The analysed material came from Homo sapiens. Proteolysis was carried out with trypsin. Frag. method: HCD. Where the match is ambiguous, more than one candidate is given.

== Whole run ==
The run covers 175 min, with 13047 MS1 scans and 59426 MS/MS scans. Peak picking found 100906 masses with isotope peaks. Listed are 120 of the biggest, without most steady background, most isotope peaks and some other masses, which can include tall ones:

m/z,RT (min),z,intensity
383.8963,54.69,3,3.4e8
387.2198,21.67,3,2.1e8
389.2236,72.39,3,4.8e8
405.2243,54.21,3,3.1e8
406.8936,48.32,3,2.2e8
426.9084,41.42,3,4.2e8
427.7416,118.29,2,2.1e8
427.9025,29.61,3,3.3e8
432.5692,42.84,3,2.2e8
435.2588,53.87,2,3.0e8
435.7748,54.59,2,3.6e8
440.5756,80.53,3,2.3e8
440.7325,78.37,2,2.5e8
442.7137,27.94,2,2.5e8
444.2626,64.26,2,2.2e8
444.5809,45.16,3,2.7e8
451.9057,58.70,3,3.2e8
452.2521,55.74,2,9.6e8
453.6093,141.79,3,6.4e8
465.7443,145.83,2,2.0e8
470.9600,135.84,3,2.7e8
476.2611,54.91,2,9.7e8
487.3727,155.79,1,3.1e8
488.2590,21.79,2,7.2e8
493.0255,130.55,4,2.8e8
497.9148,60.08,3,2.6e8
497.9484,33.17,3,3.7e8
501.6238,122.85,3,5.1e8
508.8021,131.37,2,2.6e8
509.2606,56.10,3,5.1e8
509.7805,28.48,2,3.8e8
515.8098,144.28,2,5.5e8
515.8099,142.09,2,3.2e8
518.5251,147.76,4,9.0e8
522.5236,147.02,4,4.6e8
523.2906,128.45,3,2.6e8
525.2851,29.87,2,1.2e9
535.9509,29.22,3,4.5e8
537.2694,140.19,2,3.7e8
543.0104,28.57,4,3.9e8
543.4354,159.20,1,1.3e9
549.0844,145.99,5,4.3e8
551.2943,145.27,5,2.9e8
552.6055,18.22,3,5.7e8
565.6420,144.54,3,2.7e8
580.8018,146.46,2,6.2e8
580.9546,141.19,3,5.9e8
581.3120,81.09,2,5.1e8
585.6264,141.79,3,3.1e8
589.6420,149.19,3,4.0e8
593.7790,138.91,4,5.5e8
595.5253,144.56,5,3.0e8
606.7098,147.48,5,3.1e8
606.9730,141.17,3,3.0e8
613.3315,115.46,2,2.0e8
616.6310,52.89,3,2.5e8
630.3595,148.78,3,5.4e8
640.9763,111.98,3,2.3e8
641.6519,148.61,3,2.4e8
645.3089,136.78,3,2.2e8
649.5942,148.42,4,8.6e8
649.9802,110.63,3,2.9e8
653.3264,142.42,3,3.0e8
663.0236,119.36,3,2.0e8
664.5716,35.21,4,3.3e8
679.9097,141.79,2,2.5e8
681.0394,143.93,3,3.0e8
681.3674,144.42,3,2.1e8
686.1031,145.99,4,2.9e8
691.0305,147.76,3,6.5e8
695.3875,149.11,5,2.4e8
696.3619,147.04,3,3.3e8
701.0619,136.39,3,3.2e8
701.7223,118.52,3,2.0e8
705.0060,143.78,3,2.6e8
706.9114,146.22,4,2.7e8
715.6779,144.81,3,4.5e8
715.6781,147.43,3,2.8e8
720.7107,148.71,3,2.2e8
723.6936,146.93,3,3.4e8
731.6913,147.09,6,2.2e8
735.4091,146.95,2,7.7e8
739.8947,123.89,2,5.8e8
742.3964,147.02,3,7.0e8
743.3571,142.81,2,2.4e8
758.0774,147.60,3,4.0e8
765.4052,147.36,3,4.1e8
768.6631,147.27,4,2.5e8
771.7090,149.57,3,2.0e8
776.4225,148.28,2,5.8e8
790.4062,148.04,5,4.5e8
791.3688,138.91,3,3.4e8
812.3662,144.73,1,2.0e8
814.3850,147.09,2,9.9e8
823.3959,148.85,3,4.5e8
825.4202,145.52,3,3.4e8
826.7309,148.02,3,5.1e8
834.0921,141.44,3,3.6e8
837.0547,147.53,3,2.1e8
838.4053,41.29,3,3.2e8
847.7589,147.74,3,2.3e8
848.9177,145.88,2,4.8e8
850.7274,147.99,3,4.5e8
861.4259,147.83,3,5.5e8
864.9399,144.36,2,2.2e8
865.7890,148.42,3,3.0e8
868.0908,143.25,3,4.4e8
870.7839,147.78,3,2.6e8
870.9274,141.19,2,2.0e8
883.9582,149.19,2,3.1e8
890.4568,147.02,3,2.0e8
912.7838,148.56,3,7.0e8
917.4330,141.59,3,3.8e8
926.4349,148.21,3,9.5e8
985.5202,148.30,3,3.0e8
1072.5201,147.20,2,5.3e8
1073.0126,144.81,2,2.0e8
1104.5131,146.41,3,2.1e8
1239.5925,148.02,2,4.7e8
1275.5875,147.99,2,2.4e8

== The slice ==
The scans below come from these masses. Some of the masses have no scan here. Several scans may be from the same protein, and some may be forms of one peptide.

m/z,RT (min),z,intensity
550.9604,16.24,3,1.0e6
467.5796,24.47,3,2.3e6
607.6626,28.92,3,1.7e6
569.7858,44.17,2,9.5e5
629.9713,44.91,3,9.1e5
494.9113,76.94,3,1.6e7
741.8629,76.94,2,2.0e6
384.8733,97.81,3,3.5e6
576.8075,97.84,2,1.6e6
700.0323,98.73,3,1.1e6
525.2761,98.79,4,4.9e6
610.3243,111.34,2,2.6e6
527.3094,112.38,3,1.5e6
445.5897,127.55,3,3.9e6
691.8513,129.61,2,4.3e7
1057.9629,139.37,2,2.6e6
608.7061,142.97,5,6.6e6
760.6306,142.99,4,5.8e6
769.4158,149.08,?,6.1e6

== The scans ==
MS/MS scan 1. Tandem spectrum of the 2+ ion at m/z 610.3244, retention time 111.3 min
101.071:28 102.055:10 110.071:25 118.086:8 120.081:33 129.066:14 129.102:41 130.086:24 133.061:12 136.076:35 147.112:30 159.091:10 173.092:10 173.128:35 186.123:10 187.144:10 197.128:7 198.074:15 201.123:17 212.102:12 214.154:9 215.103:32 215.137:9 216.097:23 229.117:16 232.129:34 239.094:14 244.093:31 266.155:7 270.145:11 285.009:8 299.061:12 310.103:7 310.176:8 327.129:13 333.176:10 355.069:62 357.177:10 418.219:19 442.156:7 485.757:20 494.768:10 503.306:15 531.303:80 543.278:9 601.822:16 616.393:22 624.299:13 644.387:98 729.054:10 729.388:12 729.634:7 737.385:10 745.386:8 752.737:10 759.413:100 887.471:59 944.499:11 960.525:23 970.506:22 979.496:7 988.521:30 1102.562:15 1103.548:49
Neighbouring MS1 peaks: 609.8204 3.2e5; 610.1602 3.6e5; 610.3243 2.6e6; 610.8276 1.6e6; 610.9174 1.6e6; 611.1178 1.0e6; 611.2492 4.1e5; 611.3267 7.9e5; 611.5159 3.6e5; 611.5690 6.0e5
Leading candidate: RNFILDQTNV, high, 99%
Ions assigned:
m/z 101.071: Imm-Q
m/z 118.086: y1
m/z 120.081: Imm-F
m/z 201.123: internal-LD-CO
m/z 215.103: y2-NH3
m/z 216.097: internal-TN
m/z 229.117: internal-LD
m/z 232.129: y2
m/z 244.093: internal-DQ
m/z 333.176: y3
m/z 357.177: internal-LDQ
m/z 418.219: b3
m/z 485.757: b8-H2O²⁺
m/z 494.768: b8²⁺
m/z 503.306: a4
m/z 531.303: b4
m/z 616.393: a5
m/z 644.387: b5
m/z 759.413: b6
m/z 887.471: b7
m/z 960.525: a8
m/z 970.506: b8-H2O
m/z 988.521: b8
m/z 1102.562: b9

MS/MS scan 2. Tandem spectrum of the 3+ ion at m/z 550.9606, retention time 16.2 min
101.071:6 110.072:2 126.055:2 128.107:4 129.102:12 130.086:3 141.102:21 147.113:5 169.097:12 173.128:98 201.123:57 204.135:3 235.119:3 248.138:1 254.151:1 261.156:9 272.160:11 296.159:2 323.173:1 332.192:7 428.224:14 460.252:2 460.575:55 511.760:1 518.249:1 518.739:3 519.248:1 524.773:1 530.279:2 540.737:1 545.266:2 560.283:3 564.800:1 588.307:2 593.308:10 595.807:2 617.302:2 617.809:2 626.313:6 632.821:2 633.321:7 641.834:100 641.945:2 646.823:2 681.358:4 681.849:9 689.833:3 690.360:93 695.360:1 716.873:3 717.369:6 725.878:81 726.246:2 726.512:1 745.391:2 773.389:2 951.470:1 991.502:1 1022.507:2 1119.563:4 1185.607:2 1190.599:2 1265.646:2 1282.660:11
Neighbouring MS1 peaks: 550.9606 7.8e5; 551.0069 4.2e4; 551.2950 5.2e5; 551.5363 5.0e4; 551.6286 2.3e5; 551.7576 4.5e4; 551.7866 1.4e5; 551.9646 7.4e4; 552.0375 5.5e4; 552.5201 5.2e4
Leading candidate: TVAPPGARQGQQQAGGK, high, 99%
Ions assigned:
m/z 101.071: Imm-Q
m/z 129.102: y1-H2O
m/z 130.086: y1-NH3
m/z 141.102: internal-AP-CO
m/z 147.113: y1
m/z 169.097: internal-AP
m/z 173.128: a2
m/z 201.123: b2
m/z 204.135: y2
m/z 254.151: b3-H2O
m/z 261.156: y3
m/z 272.160: b3
m/z 323.173: internal-APPG
m/z 332.192: y4
m/z 460.252: y5
m/z 460.575: y14³⁺
m/z 564.800: y11²⁺
m/z 588.307: y6
m/z 593.308: y12²⁺
m/z 633.321: y13-NH3²⁺
m/z 641.834: y13²⁺
m/z 681.849: y14-NH3²⁺
m/z 690.360: y14²⁺
m/z 717.369: y15-NH3²⁺
m/z 725.878: y15²⁺
m/z 773.389: y8
m/z 1185.607: y12
m/z 1282.660: y13

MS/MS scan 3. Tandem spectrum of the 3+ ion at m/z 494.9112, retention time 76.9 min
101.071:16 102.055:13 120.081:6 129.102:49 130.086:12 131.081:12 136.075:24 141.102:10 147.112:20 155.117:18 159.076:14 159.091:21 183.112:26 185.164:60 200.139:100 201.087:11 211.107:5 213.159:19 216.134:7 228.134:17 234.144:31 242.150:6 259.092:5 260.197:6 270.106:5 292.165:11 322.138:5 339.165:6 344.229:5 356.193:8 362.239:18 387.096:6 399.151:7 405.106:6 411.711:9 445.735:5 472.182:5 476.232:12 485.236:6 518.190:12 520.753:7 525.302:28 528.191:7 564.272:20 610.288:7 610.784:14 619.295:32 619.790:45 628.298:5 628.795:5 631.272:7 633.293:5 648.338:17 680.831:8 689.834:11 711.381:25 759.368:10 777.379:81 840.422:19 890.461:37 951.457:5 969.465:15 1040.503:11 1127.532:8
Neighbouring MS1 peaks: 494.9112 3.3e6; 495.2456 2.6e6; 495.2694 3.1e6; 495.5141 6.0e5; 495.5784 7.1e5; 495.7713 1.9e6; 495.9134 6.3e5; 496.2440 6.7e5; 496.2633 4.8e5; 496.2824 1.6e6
Leading candidate: NLQSAEEWYKSK, high, 99%
Ions assigned:
m/z 101.071: Imm-Q
m/z 102.055: Imm-E
m/z 129.102: y1-H2O
m/z 130.086: y1-NH3
m/z 131.081: internal-SA-CO
m/z 136.075: Imm-Y
m/z 147.112: y1
m/z 159.076: internal-SA
m/z 159.091: Imm-W
m/z 200.139: a2
m/z 201.087: internal-AE
m/z 211.107: b2-NH3
m/z 216.134: y2-H2O
m/z 228.134: b2
m/z 234.144: y2
m/z 242.150: internal-LQ
m/z 259.092: internal-EE
m/z 292.165: internal-YK
m/z 339.165: b3-NH3
m/z 344.229: y3-H2O
m/z 356.193: b3
m/z 362.239: y3
m/z 411.711: y6-H2O²⁺
m/z 476.232: y7-H2O²⁺
m/z 485.236: y7²⁺
m/z 520.753: y8²⁺
m/z 525.302: y4
m/z 564.272: y9²⁺
m/z 619.295: y10-H2O²⁺
m/z 619.790: y10-NH3²⁺
m/z 628.298: y10²⁺
m/z 628.795: y10²⁺+i
m/z 711.381: y5
m/z 840.422: y6
m/z 951.457: y7-H2O
m/z 969.465: y7
m/z 1040.503: y8
m/z 1127.532: y9

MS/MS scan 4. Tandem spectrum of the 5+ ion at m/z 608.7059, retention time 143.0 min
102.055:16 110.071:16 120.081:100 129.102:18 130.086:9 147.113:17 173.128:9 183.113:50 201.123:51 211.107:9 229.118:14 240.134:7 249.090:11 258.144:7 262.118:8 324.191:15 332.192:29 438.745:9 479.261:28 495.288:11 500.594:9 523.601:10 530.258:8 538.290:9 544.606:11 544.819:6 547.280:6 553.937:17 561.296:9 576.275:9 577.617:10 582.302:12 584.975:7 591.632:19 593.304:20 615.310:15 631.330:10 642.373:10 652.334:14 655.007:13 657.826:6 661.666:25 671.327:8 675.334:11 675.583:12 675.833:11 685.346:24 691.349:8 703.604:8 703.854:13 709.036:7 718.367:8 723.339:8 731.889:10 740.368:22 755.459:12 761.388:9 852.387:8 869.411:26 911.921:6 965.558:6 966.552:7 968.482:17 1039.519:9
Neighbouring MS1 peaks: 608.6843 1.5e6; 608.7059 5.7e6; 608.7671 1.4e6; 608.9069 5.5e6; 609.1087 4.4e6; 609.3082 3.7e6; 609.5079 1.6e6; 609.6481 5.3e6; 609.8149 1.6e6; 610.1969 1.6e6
Leading candidate: EVLAGRPLFPHVLC(cam)HNC(cam)AVEFNFGQK, fairly high, 90%
Ions assigned:
m/z 102.055: a1
m/z 110.071: Imm-H
m/z 120.081: Imm-F
m/z 129.102: y1-H2O
m/z 130.086: y1-NH3
m/z 147.113: y1
m/z 201.123: a2
m/z 211.107: b2-H2O
m/z 229.118: b2
m/z 240.134: y4²⁺
m/z 258.144: y2-NH3
m/z 262.118: internal-FN
m/z 324.191: b3-H2O
m/z 332.192: y3
m/z 479.261: y4
m/z 576.275: y5-NH3
m/z 593.304: y5
m/z 691.349: b18³⁺
m/z 723.339: y6-NH3
m/z 740.368: y6
m/z 852.387: y7-NH3
m/z 869.411: y7
m/z 911.921: y15²⁺
m/z 965.558: b9-H2O
m/z 968.482: y8
m/z 1039.519: y9

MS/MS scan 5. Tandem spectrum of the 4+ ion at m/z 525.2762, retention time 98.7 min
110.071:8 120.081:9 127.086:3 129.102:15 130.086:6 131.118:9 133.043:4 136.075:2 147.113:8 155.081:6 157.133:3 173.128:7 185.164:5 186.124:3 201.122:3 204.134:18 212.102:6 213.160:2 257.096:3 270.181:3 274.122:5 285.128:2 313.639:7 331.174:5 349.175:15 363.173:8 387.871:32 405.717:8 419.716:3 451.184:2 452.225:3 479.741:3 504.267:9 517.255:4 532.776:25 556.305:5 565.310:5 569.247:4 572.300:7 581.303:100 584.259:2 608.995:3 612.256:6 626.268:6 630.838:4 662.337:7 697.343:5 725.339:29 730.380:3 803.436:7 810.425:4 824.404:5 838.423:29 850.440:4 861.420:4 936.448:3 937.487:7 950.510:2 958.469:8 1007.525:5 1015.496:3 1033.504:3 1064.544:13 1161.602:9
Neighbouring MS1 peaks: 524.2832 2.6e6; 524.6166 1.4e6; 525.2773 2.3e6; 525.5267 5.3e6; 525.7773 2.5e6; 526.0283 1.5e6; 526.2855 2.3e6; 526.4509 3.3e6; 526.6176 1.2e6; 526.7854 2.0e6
Leading candidate: LC(cam)SAHGVLVPGGFGVRGTEGK, high, 99%
Ions assigned:
m/z 110.071: Imm-H
m/z 120.081: Imm-F
m/z 127.086: internal-PG-CO
m/z 129.102: y1-H2O
m/z 130.086: y1-NH3
m/z 133.043: Imm-C(cam)
m/z 147.113: y1
m/z 155.081: internal-PG
m/z 185.164: internal-VL-CO
m/z 186.124: y2-H2O
m/z 204.134: y2
m/z 212.102: internal-PGG
m/z 213.160: internal-VL
m/z 270.181: internal-GVL
m/z 274.122: b2
m/z 285.128: b5²⁺
m/z 313.639: b6²⁺
m/z 363.173: b7²⁺
m/z 387.871: y12³⁺
m/z 419.716: b8²⁺
m/z 504.267: y10²⁺
m/z 532.776: y11²⁺
m/z 556.305: y17³⁺
m/z 569.247: b5
m/z 572.300: y12-H2O²⁺
m/z 581.303: y12²⁺
m/z 608.995: y19³⁺
m/z 626.268: b6
m/z 630.838: y13²⁺
m/z 662.337: y20³⁺
m/z 697.343: a7
m/z 725.339: b7
m/z 803.436: y8
m/z 810.425: a8
m/z 838.423: b8
m/z 937.487: b9
m/z 950.510: y9
m/z 1007.525: y10
m/z 1064.544: y11
m/z 1161.602: y12

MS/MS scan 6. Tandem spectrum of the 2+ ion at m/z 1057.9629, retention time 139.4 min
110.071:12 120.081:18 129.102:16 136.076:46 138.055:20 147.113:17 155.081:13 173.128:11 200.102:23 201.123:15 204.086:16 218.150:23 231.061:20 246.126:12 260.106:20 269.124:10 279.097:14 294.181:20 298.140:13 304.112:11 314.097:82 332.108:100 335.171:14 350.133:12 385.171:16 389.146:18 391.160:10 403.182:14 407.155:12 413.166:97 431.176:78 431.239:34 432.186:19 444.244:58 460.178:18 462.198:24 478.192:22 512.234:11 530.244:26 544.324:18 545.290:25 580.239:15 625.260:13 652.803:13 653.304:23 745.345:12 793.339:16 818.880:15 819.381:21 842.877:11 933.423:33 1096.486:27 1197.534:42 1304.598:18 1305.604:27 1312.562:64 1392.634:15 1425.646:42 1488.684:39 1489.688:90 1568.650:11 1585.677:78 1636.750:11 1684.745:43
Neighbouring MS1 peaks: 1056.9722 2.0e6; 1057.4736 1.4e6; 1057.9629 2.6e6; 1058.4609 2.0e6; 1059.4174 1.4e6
Leading candidate: DDTVVC(cam)LDTYNC(cam)DLHFK, high, 99%
Ions assigned:
m/z 110.071: Imm-H
m/z 120.081: Imm-F
m/z 129.102: y1-H2O
m/z 136.076: Imm-Y
m/z 147.113: y1
m/z 173.128: internal-TV-CO
m/z 201.123: internal-TV
m/z 231.061: b2
m/z 260.106: internal-VC(cam)
m/z 294.181: y2
m/z 304.112: a3
m/z 314.097: b3-H2O
m/z 332.108: b3
m/z 389.146: internal-C(cam)LD
m/z 403.182: a4
m/z 413.166: b4-H2O
m/z 431.176: b4
m/z 431.239: y3
m/z 512.234: b5-H2O
m/z 530.244: b5
m/z 544.324: y4
m/z 793.339: y12²⁺
m/z 819.381: y6
m/z 842.877: y13²⁺
m/z 933.423: y7
m/z 1096.486: y8
m/z 1197.534: y9
m/z 1312.562: y10
m/z 1425.646: y11
m/z 1568.650: y12-NH3
m/z 1585.677: y12
m/z 1684.745: y13

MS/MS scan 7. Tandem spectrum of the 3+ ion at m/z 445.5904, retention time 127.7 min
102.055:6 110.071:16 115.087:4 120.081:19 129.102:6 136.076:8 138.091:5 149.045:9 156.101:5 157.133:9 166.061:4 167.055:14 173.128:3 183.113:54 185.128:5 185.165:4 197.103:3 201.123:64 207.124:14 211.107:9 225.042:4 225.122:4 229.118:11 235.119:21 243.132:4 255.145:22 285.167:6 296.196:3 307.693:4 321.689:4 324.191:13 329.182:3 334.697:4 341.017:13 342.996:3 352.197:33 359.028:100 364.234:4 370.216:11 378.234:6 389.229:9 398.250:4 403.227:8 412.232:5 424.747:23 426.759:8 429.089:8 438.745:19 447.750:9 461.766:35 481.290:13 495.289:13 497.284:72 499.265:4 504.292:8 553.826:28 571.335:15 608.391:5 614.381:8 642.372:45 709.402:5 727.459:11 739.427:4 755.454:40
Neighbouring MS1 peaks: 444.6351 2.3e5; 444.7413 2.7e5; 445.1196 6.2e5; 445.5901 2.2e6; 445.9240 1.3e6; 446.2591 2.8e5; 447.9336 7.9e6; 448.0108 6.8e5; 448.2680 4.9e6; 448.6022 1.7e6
Leading candidate: EVLAGRPLFPHV, high, 99%
Ions assigned:
m/z 102.055: a1
m/z 110.071: Imm-H
m/z 120.081: Imm-F
m/z 201.123: a2
m/z 211.107: b2-H2O
m/z 229.118: b2
m/z 255.145: y2
m/z 285.167: internal-AGR
m/z 324.191: b3-H2O
m/z 352.197: y3
m/z 398.250: internal-LAGR
m/z 461.766: y8²⁺
m/z 497.284: y9²⁺
m/z 499.265: y4
m/z 553.826: y10²⁺
m/z 709.402: y6

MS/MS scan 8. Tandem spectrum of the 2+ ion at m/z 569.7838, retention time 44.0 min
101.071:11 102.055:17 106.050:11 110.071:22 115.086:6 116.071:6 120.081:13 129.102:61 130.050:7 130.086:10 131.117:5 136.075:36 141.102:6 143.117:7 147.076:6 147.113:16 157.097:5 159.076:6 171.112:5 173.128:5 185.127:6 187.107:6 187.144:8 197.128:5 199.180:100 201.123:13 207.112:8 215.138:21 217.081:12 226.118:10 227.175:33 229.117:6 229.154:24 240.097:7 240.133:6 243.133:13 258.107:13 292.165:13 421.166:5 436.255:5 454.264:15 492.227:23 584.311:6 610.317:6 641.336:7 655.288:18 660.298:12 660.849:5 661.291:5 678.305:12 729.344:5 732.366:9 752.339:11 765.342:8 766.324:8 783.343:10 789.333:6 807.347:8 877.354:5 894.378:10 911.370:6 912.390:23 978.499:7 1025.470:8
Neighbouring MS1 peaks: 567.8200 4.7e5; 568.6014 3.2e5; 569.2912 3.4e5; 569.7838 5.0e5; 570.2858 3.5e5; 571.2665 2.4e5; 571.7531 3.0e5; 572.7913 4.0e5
Leading candidate: LLEQYKEES, high, 99%
Ions assigned:
m/z 101.071: Imm-Q
m/z 102.055: Imm-E
m/z 106.050: y1
m/z 136.075: Imm-Y
m/z 199.180: a2
m/z 217.081: y2-H2O
m/z 227.175: b2
m/z 421.166: internal-EQY
m/z 492.227: y4
m/z 655.288: y5
m/z 765.342: y6-H2O
m/z 766.324: y6-NH3
m/z 783.343: y6
m/z 894.378: y7-H2O
m/z 912.390: y7
m/z 1025.470: y8

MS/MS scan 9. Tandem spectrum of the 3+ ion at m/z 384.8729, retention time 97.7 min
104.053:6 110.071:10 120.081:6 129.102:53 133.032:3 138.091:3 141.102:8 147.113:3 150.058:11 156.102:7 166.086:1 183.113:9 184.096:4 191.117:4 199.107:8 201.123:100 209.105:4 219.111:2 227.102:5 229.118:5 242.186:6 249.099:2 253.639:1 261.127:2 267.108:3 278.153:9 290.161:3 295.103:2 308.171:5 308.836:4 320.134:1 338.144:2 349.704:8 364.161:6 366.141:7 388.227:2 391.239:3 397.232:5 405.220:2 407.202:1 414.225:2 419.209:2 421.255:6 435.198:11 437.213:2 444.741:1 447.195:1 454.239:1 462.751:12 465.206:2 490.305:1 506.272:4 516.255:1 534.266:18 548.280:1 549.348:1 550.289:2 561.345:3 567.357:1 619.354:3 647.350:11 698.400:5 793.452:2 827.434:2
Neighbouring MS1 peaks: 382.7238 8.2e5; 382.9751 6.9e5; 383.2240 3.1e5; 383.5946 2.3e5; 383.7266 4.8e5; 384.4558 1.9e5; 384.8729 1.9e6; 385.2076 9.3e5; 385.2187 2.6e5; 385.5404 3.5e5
Leading candidate: DLPEHAVLKM, high, 99%
Ions assigned:
m/z 104.053: Imm-M
m/z 110.071: Imm-H
m/z 150.058: y1
m/z 199.107: internal-PE-CO
m/z 201.123: a2
m/z 209.105: internal-HA
m/z 227.102: internal-PE
m/z 229.118: b2
m/z 242.186: internal-LK
m/z 249.099: internal-EH-H2O
m/z 261.127: y2-NH3
m/z 267.108: internal-EH
m/z 278.153: y2
m/z 308.171: internal-HAV
m/z 308.836: y8³⁺
m/z 320.134: internal-EHA-H2O
m/z 338.144: internal-EHA
m/z 349.704: y6²⁺
m/z 364.161: internal-PEH
m/z 391.239: y3
m/z 405.220: y7-H2O²⁺
m/z 414.225: y7²⁺
m/z 421.255: internal-HAVL
m/z 435.198: internal-PEHA
m/z 437.213: internal-EHAV
m/z 454.239: y8-NH3²⁺
m/z 462.751: y8²⁺
m/z 490.305: y4
m/z 534.266: internal-PEHAV
m/z 561.345: y5
m/z 647.350: internal-PEHAVL
m/z 698.400: y6

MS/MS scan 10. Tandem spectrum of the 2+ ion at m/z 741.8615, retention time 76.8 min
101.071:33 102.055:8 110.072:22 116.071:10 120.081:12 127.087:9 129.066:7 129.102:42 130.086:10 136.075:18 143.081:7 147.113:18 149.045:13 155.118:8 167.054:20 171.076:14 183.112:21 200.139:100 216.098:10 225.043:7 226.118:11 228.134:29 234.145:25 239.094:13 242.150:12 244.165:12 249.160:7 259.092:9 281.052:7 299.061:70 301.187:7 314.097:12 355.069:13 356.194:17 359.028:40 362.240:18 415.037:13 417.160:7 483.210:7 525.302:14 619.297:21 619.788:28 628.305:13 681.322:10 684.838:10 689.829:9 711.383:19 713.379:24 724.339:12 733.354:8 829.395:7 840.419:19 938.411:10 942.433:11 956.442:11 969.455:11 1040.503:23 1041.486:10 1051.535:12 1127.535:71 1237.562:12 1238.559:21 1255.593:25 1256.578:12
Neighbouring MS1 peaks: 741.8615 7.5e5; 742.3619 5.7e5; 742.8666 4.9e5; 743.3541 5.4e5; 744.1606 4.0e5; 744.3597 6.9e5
Same neutral mass as scan 3, at another charge and at about the same time. The peaks in common include scan 3's y3, y4, y5, y6, y7, y8, y9 and y10²⁺.
Leading candidate: NLQSAEEWYKSK, high, 99%
Ions assigned:
m/z 101.071: Imm-Q
m/z 102.055: Imm-E
m/z 129.102: y1-H2O
m/z 130.086: y1-NH3
m/z 136.075: Imm-Y
m/z 147.113: y1
m/z 200.139: a2
m/z 216.098: internal-QS
m/z 228.134: b2
m/z 234.145: y2
m/z 242.150: internal-LQ
m/z 259.092: internal-EE
m/z 356.194: b3
m/z 362.240: y3
m/z 417.160: internal-SAEE
m/z 525.302: y4
m/z 619.297: y10-H2O²⁺
m/z 619.788: y10-NH3²⁺
m/z 628.305: y10²⁺
m/z 684.838: y11²⁺
m/z 711.383: y5
m/z 733.354: p-NH3²⁺
m/z 840.419: y6
m/z 969.455: y7
m/z 1040.503: y8
m/z 1127.535: y9
m/z 1238.559: y10-NH3
m/z 1255.593: y10

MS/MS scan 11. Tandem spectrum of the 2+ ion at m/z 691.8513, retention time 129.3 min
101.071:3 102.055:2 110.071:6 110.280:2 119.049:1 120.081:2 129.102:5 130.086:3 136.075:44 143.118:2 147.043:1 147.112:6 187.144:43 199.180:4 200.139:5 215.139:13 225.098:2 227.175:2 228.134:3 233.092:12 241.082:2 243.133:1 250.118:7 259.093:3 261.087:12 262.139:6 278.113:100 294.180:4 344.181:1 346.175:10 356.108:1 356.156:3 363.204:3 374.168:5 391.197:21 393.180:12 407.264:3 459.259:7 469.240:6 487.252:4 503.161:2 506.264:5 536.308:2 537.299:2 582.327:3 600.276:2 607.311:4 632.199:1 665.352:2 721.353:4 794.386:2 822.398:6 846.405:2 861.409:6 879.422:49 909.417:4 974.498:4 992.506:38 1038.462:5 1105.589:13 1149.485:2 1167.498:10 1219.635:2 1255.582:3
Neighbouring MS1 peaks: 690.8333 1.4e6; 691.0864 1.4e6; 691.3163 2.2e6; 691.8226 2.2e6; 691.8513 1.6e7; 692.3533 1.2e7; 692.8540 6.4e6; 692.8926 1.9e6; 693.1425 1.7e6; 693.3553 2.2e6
Leading candidate: YNILGTNTIMDK, high, 99%
Ions assigned:
m/z 129.102: y1-H2O
m/z 130.086: y1-NH3
m/z 136.075: Imm-Y
m/z 147.112: y1
m/z 187.144: internal-TI-CO
m/z 199.180: internal-IL-CO
m/z 200.139: internal-NI-CO
m/z 215.139: internal-TI
m/z 227.175: internal-IL
m/z 228.134: internal-NI
m/z 250.118: a2
m/z 261.087: b2-NH3
m/z 262.139: y2
m/z 278.113: b2
m/z 363.204: a3
m/z 374.168: b3-NH3
m/z 391.197: b3
m/z 393.180: y3
m/z 487.252: b4-NH3
m/z 506.264: y4
m/z 607.311: y5
m/z 721.353: y6
m/z 822.398: y7
m/z 861.409: y8-H2O
m/z 879.422: y8
m/z 974.498: y9-H2O
m/z 992.506: y9
m/z 1105.589: y10
m/z 1219.635: y11

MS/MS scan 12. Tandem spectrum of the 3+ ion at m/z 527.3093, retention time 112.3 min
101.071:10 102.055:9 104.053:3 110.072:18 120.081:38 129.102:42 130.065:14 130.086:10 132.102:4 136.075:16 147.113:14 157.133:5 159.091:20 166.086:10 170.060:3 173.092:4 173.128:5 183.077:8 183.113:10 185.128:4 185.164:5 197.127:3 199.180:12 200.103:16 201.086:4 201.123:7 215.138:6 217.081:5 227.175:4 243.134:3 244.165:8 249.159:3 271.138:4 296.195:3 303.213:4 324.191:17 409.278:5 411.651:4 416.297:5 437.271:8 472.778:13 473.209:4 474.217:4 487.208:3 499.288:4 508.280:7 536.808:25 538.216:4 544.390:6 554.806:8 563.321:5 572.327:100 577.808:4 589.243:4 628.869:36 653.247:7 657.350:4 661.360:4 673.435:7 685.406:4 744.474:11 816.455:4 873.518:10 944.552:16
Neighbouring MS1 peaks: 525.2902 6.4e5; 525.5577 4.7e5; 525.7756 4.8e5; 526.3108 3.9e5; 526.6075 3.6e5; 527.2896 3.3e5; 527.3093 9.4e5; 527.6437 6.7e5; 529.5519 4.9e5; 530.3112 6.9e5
Leading candidate: (pyro)-QVLLAQAEAEKIRK, high, 99%
Ions assigned:
m/z 101.071: Imm-Q
m/z 102.055: Imm-E
m/z 129.102: y1-H2O
m/z 130.086: y1-NH3
m/z 147.113: y1
m/z 157.133: internal-LA-CO
m/z 173.092: internal-AE-CO
m/z 183.077: internal-AE-H2O
m/z 183.113: a2
m/z 185.128: internal-LA
m/z 199.180: internal-LL-CO
m/z 200.103: internal-AQ
m/z 201.086: internal-AE
m/z 227.175: internal-LL
m/z 271.138: internal-AQA
m/z 296.195: a3
m/z 303.213: y2
m/z 324.191: b3
m/z 409.278: a4
m/z 416.297: y3
m/z 437.271: b4
m/z 472.778: y8²⁺
m/z 536.808: y9²⁺
m/z 544.390: y4
m/z 563.321: y10-H2O²⁺
m/z 572.327: y10²⁺
m/z 628.869: y11²⁺
m/z 673.435: y5
m/z 685.406: y12²⁺
m/z 744.474: y6
m/z 873.518: y7
m/z 944.552: y8

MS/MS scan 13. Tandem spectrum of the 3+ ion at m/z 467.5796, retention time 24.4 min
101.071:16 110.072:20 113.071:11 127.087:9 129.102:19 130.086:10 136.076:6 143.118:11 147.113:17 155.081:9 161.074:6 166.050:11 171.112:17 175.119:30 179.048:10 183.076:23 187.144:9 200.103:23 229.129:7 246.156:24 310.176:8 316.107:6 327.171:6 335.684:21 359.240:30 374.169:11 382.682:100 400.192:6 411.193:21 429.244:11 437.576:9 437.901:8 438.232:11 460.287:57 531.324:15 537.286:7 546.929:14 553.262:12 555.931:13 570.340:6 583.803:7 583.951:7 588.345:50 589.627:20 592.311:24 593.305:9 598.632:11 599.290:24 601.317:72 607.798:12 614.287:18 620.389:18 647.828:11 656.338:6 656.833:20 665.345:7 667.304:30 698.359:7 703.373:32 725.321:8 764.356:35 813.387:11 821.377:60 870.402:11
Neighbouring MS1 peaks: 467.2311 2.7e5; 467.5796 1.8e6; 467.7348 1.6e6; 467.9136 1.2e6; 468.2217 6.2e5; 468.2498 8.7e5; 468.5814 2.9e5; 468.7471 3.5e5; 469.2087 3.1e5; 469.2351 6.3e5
Leading candidate: AQQRDVDGATLAR, high, 99%
Ions assigned:
m/z 101.071: Imm-Q
m/z 175.119: y1
m/z 183.076: b2-NH3
m/z 200.103: b2
m/z 229.129: y2-NH3
m/z 246.156: y2
m/z 359.240: y3
m/z 400.192: internal-QRD
m/z 460.287: y4
m/z 531.324: y5
m/z 537.286: y10²⁺
m/z 570.340: y6-H2O
m/z 588.345: y6
m/z 592.311: y11-H2O²⁺
m/z 599.290: b5
m/z 601.317: y11²⁺
m/z 656.338: y12-H2O²⁺
m/z 656.833: y12-NH3²⁺
m/z 665.345: y12²⁺
m/z 698.359: b6
m/z 703.373: y7
m/z 813.387: b7
m/z 870.402: b8
Likely interfering peptide: LGPNDQYK, charge 2, m/z 467.73; its peaks: y1 147.113, b2 171.112, y2 310.176, y3 438.232, y4 553.262, y5 667.304, y6 764.356, y7 821.377

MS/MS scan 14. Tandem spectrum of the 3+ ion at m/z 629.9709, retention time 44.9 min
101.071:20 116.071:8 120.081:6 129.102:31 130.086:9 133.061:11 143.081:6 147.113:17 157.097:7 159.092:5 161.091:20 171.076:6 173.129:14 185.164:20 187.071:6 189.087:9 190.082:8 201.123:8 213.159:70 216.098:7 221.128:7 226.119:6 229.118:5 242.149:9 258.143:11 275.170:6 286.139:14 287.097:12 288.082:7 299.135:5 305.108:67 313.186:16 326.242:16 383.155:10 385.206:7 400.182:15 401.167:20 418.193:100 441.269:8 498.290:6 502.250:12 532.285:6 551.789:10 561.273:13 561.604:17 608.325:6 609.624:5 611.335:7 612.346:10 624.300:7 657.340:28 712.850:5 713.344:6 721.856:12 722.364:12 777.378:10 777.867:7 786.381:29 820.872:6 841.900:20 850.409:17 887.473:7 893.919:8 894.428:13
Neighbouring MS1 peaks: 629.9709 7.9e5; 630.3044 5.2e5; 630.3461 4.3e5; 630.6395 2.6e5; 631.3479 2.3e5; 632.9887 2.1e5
Leading candidate: TSQEEPVRYHEAWQK, high, 99%
Ions assigned:
m/z 101.071: Imm-Q
m/z 129.102: y1-H2O
m/z 130.086: y1-NH3
m/z 147.113: y1
m/z 159.092: Imm-W
m/z 161.091: a2
m/z 171.076: b2-H2O
m/z 189.087: b2
m/z 258.143: y2-NH3
m/z 275.170: y2
m/z 299.135: b3-H2O
m/z 532.285: y4
m/z 624.300: p-NH3³⁺
m/z 657.340: y10²⁺
m/z 712.850: y11-H2O²⁺
m/z 713.344: y11-NH3²⁺
m/z 721.856: y11²⁺
m/z 722.364: y11²⁺+i
m/z 777.378: y12-H2O²⁺
m/z 777.867: y12-NH3²⁺
m/z 786.381: y12²⁺
m/z 841.900: y13-NH3²⁺
m/z 850.409: y13²⁺
m/z 893.919: y14²⁺
m/z 894.428: y14²⁺+i

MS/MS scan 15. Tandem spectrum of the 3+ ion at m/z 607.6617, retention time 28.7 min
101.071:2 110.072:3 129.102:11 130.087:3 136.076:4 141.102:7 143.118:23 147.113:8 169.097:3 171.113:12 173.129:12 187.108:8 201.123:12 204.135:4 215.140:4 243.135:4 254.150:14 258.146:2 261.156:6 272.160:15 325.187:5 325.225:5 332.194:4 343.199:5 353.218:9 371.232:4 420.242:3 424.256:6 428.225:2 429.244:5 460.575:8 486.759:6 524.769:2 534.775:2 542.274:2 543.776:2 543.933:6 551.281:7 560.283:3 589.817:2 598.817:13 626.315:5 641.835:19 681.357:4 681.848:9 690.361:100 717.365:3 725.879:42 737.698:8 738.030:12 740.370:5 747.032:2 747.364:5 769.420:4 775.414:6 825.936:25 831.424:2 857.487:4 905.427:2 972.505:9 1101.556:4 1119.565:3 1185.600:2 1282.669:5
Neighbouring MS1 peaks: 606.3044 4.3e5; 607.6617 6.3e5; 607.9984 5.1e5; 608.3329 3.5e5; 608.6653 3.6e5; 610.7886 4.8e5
Against scan 2, this peptide measures about 170.10 Da heavier. Shared peaks include that scan's y2, y3, y4, y12, y13, y13²⁺, y14²⁺ and y15²⁺. Shifted by that mass: that scan's b2 to 371.232 (b4 here).
Leading candidate: AVTVAPPGARQGQQQAGGK, high, 99%
Ions assigned:
m/z 101.071: Imm-Q
m/z 129.102: y1-H2O
m/z 130.087: y1-NH3
m/z 141.102: internal-AP-CO
m/z 143.118: a2
m/z 147.113: y1
m/z 169.097: internal-AP
m/z 171.113: b2
m/z 173.129: internal-VT-CO
m/z 187.108: y2-NH3
m/z 201.123: internal-VT
m/z 204.135: y2
m/z 254.150: b3-H2O
m/z 261.156: y3
m/z 272.160: b3
m/z 332.194: y4
m/z 353.218: b4-H2O
m/z 371.232: b4
m/z 424.256: b5-H2O
m/z 641.835: y13²⁺
m/z 681.848: y14-NH3²⁺
m/z 690.361: y14²⁺
m/z 717.365: y15-NH3²⁺
m/z 725.879: y15²⁺
m/z 775.414: y16²⁺
m/z 825.936: y17²⁺
m/z 1185.600: y12
m/z 1282.669: y13

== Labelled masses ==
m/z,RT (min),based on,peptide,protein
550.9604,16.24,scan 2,TVAPPGARQGQQQAGGK,HNRNPU
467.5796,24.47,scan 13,AQQRDVDGATLAR,INA
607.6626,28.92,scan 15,AVTVAPPGARQGQQQAGGK,HNRNPU
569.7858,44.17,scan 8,LLEQYKEES,HNRNPU
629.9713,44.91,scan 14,TSQEEPVRYHEAWQK,CTPS1
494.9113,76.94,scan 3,NLQSAEEWYKSK,INA
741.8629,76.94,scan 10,NLQSAEEWYKSK,INA
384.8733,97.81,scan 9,DLPEHAVLKM,HNRNPU
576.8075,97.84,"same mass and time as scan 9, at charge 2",DLPEHAVLKM,HNRNPU
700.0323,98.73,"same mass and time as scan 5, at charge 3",LC(cam)SAHGVLVPGGFGVRGTEGK,CTPS1
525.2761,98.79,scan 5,LC(cam)SAHGVLVPGGFGVRGTEGK,CTPS1
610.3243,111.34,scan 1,RNFILDQTNV,HNRNPU
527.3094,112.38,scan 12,(pyro)-QVLLAQAEAEKIRK,FLOT2
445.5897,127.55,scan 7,EVLAGRPLFPHV,HNRNPU
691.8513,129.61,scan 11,YNILGTNTIMDK,HNRNPU
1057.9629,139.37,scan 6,DDTVVC(cam)LDTYNC(cam)DLHFK,HNRNPU
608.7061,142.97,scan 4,EVLAGRPLFPHVLC(cam)HNC(cam)AVEFNFGQK,HNRNPU
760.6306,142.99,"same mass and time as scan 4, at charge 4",EVLAGRPLFPHVLC(cam)HNC(cam)AVEFNFGQK,HNRNPU
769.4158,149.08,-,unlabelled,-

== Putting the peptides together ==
- Scans 1, 2, 4, 6, 7, 8, 9, 11 and 15: 9 peptides of Heterogeneous nuclear ribonucleoprotein U (HNRNPU, Q00839). These scans cover residues 195-213, 284-300, 437-462, 525-536, 575-584, 627-636 and 665-673 of its 825 residues.
- Scans 3, 10 and 13: 2 peptides of Alpha-internexin (INA, Q16352). These scans cover residues 198-210 and 279-290 of its 499 residues.
- Scans 5 and 14: 2 peptides of CTP synthase 1 (CTPS1, P17812). These scans cover residues 346-381 of its 591 residues.